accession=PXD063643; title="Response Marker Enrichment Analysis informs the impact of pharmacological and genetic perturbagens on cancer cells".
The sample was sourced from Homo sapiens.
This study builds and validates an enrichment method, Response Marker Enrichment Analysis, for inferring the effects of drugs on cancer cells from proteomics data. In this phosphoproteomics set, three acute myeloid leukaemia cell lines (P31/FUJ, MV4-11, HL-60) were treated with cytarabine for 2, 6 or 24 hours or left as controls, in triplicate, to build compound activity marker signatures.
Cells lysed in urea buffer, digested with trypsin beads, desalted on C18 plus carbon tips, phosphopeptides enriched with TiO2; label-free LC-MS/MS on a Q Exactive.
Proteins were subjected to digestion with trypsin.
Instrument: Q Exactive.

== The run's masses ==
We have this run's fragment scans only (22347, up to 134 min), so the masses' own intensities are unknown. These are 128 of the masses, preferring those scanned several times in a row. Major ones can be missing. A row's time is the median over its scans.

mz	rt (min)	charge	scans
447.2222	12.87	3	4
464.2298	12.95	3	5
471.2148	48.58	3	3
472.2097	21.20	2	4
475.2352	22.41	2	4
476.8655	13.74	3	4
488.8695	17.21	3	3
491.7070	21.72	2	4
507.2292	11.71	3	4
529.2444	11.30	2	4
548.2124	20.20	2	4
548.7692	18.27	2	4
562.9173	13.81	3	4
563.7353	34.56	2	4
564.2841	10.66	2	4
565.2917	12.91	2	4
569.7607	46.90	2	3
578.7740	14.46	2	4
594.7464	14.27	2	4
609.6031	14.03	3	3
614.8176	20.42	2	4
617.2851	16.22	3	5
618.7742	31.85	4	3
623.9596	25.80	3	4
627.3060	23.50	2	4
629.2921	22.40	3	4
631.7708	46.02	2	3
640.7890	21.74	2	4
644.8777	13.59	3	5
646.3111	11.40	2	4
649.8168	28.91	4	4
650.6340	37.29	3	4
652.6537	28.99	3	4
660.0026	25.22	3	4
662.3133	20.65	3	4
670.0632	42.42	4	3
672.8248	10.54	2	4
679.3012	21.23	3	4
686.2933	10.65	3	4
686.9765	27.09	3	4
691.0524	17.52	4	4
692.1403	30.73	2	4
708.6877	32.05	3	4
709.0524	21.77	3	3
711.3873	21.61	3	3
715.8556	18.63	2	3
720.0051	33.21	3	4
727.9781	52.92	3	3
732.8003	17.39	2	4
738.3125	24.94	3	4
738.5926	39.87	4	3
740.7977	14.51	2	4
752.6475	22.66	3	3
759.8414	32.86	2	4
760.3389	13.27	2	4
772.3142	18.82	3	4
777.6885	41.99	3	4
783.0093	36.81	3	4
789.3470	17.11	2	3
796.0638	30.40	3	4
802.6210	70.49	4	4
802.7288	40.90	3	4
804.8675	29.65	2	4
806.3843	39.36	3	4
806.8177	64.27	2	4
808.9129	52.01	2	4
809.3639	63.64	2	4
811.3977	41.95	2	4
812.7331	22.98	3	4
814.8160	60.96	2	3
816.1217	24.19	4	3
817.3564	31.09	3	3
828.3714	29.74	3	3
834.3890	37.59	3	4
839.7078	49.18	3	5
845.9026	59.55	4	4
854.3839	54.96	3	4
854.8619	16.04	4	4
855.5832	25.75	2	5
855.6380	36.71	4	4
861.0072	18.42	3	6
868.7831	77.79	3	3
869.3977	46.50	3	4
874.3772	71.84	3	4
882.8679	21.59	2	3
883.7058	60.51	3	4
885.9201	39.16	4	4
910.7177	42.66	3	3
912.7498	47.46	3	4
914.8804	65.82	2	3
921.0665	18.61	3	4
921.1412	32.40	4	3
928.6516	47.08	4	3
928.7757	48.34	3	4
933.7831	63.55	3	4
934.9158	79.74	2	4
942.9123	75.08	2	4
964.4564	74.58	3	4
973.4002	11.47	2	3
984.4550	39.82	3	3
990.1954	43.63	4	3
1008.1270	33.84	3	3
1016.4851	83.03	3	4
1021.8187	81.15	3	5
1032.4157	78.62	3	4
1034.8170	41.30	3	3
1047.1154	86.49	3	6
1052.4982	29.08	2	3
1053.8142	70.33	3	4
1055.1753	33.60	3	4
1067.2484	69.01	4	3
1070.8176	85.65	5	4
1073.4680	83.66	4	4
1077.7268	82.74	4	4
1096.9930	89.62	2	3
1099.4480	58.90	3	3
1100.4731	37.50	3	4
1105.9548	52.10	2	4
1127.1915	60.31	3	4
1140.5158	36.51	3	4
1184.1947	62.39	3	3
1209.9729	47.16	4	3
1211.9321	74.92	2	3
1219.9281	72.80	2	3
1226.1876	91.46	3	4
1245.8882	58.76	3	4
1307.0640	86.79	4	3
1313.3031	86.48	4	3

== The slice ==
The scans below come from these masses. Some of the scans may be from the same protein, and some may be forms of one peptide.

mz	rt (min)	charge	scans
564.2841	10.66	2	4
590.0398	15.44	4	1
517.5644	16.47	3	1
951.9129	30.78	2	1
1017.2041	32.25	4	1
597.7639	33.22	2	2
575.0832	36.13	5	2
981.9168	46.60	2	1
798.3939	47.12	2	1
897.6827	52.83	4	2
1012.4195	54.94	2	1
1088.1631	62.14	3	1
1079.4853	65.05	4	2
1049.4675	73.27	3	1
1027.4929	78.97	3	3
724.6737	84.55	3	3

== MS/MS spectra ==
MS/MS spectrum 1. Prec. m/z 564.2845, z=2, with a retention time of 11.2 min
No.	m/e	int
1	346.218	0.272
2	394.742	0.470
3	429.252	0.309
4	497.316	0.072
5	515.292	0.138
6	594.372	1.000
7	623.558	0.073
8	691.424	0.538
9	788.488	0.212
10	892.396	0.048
Rank 1: TAS[Phospho]PPPPPKR
Confidence: very likely
Also possible: none
Fragment ions: y5 (594.37), y6 (691.42), y7++ (394.74), y8-H3PO4++ (429.25), y6++ (346.22), y7 (788.49), p-H3PO4++ (515.29), y4 (497.32)

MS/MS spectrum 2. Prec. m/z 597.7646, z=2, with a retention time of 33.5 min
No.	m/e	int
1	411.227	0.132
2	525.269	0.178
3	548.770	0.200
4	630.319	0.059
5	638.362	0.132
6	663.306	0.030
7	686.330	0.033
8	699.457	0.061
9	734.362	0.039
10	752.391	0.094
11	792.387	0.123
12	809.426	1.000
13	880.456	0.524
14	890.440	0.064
Rank 1: S[Phospho]FAGNLNTYK
Confidence: near certain
Also possible: none
Fragment ions: y7 (809.43), y8 (880.46), p-H3PO4++ (548.77), y4 (525.27), y3 (411.23), y5 (638.36), y7-NH3 (792.39), y6 (752.39), b7-H3PO4 (686.33)

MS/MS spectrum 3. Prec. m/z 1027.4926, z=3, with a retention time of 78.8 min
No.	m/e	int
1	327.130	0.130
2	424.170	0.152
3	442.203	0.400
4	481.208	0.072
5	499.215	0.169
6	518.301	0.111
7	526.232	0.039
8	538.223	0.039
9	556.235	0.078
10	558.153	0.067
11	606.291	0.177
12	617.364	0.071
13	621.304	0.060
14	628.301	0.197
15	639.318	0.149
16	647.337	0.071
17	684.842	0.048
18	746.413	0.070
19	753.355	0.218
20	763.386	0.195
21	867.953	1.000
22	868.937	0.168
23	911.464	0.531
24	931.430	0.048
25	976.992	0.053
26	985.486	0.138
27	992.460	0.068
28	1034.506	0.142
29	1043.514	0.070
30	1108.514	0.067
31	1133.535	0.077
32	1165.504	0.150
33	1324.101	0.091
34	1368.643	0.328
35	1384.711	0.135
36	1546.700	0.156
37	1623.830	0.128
Rank 1: unassigned

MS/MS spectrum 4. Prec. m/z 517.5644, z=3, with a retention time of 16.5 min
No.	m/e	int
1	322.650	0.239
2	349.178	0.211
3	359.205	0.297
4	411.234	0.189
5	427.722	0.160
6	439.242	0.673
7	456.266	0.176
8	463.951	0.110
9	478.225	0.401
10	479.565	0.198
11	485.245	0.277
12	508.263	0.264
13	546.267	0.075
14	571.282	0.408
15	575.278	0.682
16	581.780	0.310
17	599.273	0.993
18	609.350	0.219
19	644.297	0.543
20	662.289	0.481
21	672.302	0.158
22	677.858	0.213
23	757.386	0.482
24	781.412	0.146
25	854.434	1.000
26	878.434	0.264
Rank 1: RPGQC[Carbamidomethyl]PLS[Phospho]PESSR
Confidence: near certain
Also possible: none
Fragment ions: y8-H3PO4 (854.43), b5 (599.27), y5 (575.28), b4 (439.24), y6-H3PO4 (644.30), y7-H3PO4 (757.39), y4 (478.23), b8-H3PO4 (878.43), y6-H3PO4++ (322.65), y3 (349.18), y8-H3PO4++ (427.72)

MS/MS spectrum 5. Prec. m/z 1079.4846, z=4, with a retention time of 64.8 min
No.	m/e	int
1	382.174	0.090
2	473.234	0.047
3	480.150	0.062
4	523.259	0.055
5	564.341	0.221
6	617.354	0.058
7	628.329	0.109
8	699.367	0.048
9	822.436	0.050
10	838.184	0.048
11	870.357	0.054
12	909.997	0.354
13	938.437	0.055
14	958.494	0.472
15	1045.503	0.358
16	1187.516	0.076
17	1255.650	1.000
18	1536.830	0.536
Rank 1: SS[Phospho]PQPPEGLTEM[Oxidation]EEEEEEEQDPGKPALPLSPEDLESLR
Confidence: toss-up
Also possible: S[Phospho]SPQPPEGLTEM[Oxidation]EEEEEEEQDPGKPALPLSPEDLESLR [long shot]
Fragment ions (top candidate): y11 (1255.65), y14 (1536.83), y8 (958.49), y9 (1045.50), y17++ (910.00), y11++ (628.33), b4-H3PO4 (382.17), b4 (480.15), y5 (617.35), y9++ (523.26)

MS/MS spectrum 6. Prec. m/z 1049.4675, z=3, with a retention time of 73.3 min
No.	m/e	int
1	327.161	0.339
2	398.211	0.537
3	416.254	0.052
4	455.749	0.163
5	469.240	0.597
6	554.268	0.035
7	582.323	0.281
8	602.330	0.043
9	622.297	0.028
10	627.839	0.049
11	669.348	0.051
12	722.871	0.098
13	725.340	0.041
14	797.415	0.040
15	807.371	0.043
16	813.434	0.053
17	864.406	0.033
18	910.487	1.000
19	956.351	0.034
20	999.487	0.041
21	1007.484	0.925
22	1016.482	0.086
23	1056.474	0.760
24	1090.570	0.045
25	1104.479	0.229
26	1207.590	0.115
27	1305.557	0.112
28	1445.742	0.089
Rank 1: [Acetyl]-AAAAAALSGAGT[Phospho]PPAGGGAGGGGAGGGGS[Phospho]PPGGWAVAR
Confidence: very likely
Also possible: none
Fragment ions: y9 (910.49), y26-H3PO4++ (1007.48), y26++ (1056.47), b6 (469.24), b5 (398.21), b4 (327.16), b7 (582.32), y9++ (455.75), y14-H3PO4 (1207.59), y14 (1305.56), y8 (813.43), y4 (416.25), b8 (669.35), y5 (602.33), y18-H3PO4++ (725.34), b10 (797.42)

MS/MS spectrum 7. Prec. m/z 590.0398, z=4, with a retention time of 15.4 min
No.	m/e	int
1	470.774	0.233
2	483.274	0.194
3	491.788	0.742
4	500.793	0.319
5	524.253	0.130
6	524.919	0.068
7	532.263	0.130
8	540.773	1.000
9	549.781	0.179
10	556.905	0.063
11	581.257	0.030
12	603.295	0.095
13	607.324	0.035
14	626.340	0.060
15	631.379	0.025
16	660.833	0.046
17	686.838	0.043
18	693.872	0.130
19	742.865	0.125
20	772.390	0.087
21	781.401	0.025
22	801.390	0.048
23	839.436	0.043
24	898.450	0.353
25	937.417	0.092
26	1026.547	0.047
Rank 1: TKPTQAAGPSS[Phospho]PQKPPTPEETK
Confidence: toss-up
Also possible: TKPTQAAGPS[Phospho]SPQKPPTPEETK [long shot]; TKPT[Phospho]QAAGPSSPQKPPTPEETK [long shot]; T[Phospho]KPTQAAGPSSPQKPPTPEETK [long shot]
Fragment ions (top candidate): y8 (898.45), y5 (603.30), y11++ (626.34), y7 (801.39), y9 (1026.55), y12-H3PO4++ (660.83), y15-H3PO4++ (781.40)

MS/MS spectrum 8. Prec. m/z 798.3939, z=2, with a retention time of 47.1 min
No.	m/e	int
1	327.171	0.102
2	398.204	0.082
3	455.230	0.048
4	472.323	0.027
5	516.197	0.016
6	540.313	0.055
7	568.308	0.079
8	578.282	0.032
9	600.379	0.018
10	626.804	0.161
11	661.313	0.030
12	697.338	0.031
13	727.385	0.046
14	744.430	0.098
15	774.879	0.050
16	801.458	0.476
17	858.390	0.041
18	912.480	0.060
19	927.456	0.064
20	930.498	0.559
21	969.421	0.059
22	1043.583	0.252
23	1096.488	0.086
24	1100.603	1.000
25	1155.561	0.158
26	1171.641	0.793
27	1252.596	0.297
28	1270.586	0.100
Rank 1: S[Phospho]GSIAGLEGGSQLALR
Confidence: toss-up
Also possible: SGS[Phospho]IAGLEGGSQLALR [toss-up]
Fragment ions (top candidate): y11 (1100.60), y12 (1171.64), y9 (930.50), y8 (801.46), y10 (1043.58), y7 (744.43), b5-H3PO4 (398.20), b7-H3PO4 (568.31), y9-H2O (912.48), y4 (472.32), y5 (600.38)

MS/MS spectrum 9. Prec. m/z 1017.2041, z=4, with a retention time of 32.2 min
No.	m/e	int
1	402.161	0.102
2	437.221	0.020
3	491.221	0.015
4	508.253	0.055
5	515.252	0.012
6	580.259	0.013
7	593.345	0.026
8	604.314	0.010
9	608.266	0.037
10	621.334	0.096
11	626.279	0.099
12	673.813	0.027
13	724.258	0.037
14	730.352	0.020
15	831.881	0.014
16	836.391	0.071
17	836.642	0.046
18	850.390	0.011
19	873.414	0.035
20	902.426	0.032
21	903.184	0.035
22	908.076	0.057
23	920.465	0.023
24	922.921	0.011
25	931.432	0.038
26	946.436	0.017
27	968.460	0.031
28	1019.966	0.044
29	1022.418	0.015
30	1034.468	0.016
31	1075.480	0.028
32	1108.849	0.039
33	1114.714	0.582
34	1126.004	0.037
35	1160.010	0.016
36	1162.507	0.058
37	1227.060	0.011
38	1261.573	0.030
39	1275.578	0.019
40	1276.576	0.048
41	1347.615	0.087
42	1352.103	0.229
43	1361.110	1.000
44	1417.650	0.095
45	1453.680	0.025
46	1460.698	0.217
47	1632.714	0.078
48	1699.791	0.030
Rank 1: S[Phospho]SSDPGIPGGPQAIPATNSPDHSDHTLSVSSDSGHSTASAR as its M+1 isotope
Confidence: very likely
Also possible: none
Fragment ions: y27++ (1361.11), y27-H2O++ (1352.10), b7-H3PO4 (626.28), y28++ (1417.65), y12 (1162.51), int PGGPQA (508.25), y20++ (1019.97), b23++ (1126.00), b7 (724.26), y9 (873.41), y17 (1699.79), y13 (1261.57), y11 (1075.48), y9++ (437.22), y17++ (850.39)

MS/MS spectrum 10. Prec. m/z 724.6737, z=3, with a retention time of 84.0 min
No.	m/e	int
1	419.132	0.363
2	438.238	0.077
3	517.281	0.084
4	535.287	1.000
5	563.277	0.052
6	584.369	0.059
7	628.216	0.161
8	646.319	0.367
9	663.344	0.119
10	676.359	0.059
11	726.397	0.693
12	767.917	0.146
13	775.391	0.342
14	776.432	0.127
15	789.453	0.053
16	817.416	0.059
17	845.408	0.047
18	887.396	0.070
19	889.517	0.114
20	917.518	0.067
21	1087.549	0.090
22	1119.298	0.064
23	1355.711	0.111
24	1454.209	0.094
Rank 1: [Acetyl]-AAASVT[Phospho]PPGS[Phospho]LELLQPGFSK
Confidence: likely
Also possible: [Acetyl]-AAAS[Phospho]VTPPGS[Phospho]LELLQPGFSK [long shot]
Fragment ions (top candidate): y5 (535.29), y14-H3PO4++ (726.40), y6-NH3 (646.32), int PPGS[Phospho] (419.13), y14++ (775.39), y7 (776.43), y6 (663.34), y8 (889.52), y5-H2O (517.28), y4 (438.24)

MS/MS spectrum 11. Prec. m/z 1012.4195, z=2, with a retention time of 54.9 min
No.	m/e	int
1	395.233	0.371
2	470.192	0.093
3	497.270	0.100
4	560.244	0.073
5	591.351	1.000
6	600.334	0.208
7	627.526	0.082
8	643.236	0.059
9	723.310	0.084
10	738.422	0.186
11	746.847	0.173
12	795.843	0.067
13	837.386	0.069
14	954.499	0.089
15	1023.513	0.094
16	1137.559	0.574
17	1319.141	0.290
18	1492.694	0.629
Rank 1: GFDNPEENS[Phospho]SEFPVTFK
Confidence: very likely
Also possible: GFDNPEENSS[Phospho]EFPVTFK [long shot]
Fragment ions (top candidate): y5 (591.35), y13-H3PO4 (1492.69), y10-H3PO4 (1137.56), y3 (395.23), y6 (738.42), y13-H3PO4++ (746.85), y9-H3PO4 (1023.51), int NPEE (470.19), y8 (954.50), y13++ (795.84), b6-NH3 (643.24)

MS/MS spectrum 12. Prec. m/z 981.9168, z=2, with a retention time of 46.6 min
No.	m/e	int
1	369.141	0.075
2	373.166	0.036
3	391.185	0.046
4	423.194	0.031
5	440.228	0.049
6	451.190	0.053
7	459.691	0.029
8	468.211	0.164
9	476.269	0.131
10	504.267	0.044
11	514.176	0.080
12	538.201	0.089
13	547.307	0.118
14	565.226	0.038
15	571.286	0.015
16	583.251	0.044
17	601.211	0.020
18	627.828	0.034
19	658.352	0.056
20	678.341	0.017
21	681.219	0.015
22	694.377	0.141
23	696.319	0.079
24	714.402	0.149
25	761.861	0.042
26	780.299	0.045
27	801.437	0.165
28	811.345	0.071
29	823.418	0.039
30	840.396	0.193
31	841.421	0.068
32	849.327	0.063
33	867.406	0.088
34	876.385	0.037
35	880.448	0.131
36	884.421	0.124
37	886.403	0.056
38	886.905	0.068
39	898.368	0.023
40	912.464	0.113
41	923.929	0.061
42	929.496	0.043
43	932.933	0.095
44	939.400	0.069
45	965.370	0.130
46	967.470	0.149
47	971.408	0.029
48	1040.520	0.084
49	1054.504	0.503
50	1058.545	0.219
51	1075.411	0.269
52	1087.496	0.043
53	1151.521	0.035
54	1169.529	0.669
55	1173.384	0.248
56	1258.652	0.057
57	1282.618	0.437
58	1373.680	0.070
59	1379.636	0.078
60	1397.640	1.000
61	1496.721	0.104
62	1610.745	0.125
Rank 1: ANS[Phospho]GGVDLDSSGEFASIEK
Confidence: near certain
Also possible: none
Fragment ions: y13 (1397.64), y11 (1169.53), y10 (1054.50), y12 (1282.62), y17-H3PO4++ (840.40), y9 (967.47), y6 (694.38), y4 (476.27), y8 (880.45), y16 (1610.75), y5 (547.31), y14 (1496.72), p-H3PO4++ (932.93), b8-H3PO4 (696.32), y13-H2O (1379.64), b9-H3PO4 (811.35), b7-H3PO4 (583.25), y7 (823.42), y11-H2O (1151.52), b7 (681.22)

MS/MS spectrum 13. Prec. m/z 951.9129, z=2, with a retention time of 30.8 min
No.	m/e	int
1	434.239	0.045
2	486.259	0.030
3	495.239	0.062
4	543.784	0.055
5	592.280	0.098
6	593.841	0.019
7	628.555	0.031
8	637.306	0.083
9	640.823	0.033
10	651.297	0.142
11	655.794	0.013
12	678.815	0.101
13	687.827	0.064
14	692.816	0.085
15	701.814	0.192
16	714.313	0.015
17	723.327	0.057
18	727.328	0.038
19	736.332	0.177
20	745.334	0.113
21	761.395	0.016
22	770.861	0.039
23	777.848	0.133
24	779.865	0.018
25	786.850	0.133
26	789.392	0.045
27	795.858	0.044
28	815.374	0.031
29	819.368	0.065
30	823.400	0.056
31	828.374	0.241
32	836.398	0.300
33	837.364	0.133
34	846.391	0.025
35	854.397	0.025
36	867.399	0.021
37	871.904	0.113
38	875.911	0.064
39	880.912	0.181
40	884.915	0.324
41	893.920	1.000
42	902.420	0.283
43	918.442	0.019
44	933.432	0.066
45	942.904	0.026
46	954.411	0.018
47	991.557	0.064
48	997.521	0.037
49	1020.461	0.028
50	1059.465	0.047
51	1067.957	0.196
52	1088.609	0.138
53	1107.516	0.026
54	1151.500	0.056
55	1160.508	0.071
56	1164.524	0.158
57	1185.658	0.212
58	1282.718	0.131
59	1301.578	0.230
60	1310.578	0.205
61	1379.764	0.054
Rank 1: DSRPSFVGSSSGHTSTT[Phospho]L
Confidence: toss-up
Also possible: DSRPSFVGSSSGHTST[Phospho]TL [long shot]; DSRPSFVGSSSGHTS[Phospho]TTL [long shot]; DSRPSFVGSSSGHT[Phospho]STTL [long shot]
Fragment ions (top candidate): b13 (1301.58), b14++ (701.81), b15-H2O++ (736.33), b12 (1164.52), b13++ (651.30), b17-H3PO4++ (837.36), b16-H2O++ (786.85), b15++ (745.33), b14-H2O++ (692.82), b9 (933.43), b7 (789.39), b16++ (795.86), b10 (1020.46), b11 (1107.52), p-H2O++ (942.90), a7 (761.40)

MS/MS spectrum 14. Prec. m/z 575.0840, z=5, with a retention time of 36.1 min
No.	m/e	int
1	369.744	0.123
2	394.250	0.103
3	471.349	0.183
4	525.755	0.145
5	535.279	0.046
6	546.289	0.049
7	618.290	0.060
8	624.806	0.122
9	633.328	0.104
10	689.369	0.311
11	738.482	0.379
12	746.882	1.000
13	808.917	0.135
Rank 1: KPPAPPS[Phospho]PVQSQSPSTNWS[Phospho]PAVPVKK
Confidence: long shot
Also possible: KPPAPPS[Phospho]PVQSQS[Phospho]PSTNWSPAVPVKK [long shot]; KPPAPPSPVQSQS[Phospho]PSTNWS[Phospho]PAVPVKK [long shot]
Fragment ions (top candidate): y7 (738.48), y7++ (369.74), b4 (394.25), y9++ (546.29)

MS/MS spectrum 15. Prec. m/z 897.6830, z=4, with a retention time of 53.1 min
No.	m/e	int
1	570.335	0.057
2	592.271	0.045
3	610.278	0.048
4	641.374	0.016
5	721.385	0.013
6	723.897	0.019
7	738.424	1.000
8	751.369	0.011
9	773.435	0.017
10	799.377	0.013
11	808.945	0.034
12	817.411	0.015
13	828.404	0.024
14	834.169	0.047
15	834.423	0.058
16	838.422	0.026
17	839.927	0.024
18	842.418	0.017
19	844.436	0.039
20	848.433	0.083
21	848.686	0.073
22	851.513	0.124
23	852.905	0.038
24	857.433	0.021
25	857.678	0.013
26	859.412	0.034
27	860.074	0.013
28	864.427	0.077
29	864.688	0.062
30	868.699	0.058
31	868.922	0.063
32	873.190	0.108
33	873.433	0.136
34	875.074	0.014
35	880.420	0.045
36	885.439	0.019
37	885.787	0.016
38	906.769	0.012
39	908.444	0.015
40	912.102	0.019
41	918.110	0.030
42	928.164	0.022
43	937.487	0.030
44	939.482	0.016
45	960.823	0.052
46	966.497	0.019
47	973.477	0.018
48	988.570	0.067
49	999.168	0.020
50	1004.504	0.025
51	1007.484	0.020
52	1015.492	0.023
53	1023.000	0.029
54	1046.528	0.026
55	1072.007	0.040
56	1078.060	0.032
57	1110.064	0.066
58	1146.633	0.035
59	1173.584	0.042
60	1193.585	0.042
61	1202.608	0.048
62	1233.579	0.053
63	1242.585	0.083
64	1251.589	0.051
Rank 1: SS[Phospho]PQLDPLRKS[Phospho]PTM[Oxidation]EQAVQTASAHLPAPAAVGR
Confidence: toss-up
Also possible: S[Phospho]SPQLDPLRKS[Phospho]PTM[Oxidation]EQAVQTASAHLPAPAAVGR [long shot]
Fragment ions (top candidate): y8 (738.42), p-H3PO4++++ 13C (873.43), y9 (851.51), p-H3PO4++++ (873.19), y10 (988.57), y22++ (1110.06), y6 (570.34), y27+++ (960.82), b23-H3PO4++ (1251.59), b10 (1202.61), b6-H3PO4 (610.28), y23++ (1193.59), y12 (1146.63), y17++ (808.95), y19++ (937.49), y28+++ (999.17), y15++ (723.90), y16++ (773.44), y7 (641.37)

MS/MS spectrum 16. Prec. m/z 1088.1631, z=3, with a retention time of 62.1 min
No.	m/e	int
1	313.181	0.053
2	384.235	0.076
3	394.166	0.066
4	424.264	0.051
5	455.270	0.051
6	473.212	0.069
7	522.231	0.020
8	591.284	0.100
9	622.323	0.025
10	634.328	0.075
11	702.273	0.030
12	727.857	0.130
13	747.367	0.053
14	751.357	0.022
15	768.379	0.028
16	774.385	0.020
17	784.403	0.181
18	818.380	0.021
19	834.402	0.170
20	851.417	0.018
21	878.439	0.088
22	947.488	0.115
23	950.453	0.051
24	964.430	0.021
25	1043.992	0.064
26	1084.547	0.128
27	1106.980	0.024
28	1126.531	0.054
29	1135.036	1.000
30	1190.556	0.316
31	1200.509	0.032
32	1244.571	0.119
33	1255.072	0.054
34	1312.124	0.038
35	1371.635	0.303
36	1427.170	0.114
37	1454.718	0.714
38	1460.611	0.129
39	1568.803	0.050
Rank 1: S[Phospho]LLQSEQQPSWTDDLPLC[Carbamidomethyl]HLSGVGSASNR
Confidence: very likely
Also possible: none
Fragment ions: y21++ (1135.04), y14 (1454.72), y22-NH3++ (1190.56), y15++ (784.40), y9 (834.40), y14++ (727.86), y11 (1084.55), y12 (1244.57), y10 (947.49), y6 (591.28), b3 (394.17), y21-NH3++ (1126.53), y8 (747.37), int PSWTDD (702.27), b7-H3PO4 (768.38), b4 (522.23)

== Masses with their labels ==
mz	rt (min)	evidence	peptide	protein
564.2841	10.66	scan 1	TAS[Phospho]PPPPPKR	SRRM1
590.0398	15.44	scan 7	TKPTQAAGPSS[Phospho]PQKPPTPEETK (site uncertain)	XRCC1
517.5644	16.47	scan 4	RPGQC[Carbamidomethyl]PLS[Phospho]PESSR	TSPOAP1
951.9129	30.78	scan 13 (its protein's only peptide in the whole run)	DSRPSFVGSSSGHTSTT[Phospho]L (site uncertain)	CXCR2 (rests on one peptide)
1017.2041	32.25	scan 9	S[Phospho]SSDPGIPGGPQAIPATNSPDHSDHTLSVSSDSGHSTASAR as its M+1 isotope	-
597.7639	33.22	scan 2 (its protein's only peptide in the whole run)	S[Phospho]FAGNLNTYK	PFKP (rests on one peptide)
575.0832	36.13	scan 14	KPPAPPS[Phospho]PVQSQSPSTNWS[Phospho]PAVPVKK (only a guess)	SRRM1, if the peptide is right
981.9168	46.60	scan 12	ANS[Phospho]GGVDLDSSGEFASIEK	RREB1
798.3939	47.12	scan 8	S[Phospho]GSIAGLEGGSQLALR (site uncertain)	MYO18A
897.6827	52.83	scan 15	SS[Phospho]PQLDPLRKS[Phospho]PTM[Oxidation]EQAVQTASAHLPAPAAVGR (site uncertain)	LSM14A
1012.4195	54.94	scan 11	GFDNPEENS[Phospho]SEFPVTFK (site uncertain)	MGA
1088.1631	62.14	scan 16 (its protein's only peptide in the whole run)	S[Phospho]LLQSEQQPSWTDDLPLC[Carbamidomethyl]HLSGVGSASNR	TAB1 (rests on one peptide)
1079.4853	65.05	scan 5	SS[Phospho]PQPPEGLTEM[Oxidation]EEEEEEEQDPGKPALPLSPEDLESLR (only a guess)	IL17RA, if the peptide is right
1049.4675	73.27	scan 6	[Acetyl]-AAAAAALSGAGT[Phospho]PPAGGGAGGGGAGGGGS[Phospho]PPGGWAVAR	FOXK2
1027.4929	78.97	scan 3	unknown	-
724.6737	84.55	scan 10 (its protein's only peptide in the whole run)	[Acetyl]-AAASVT[Phospho]PPGS[Phospho]LELLQPGFSK (site uncertain)	TRAF2 (rests on one peptide)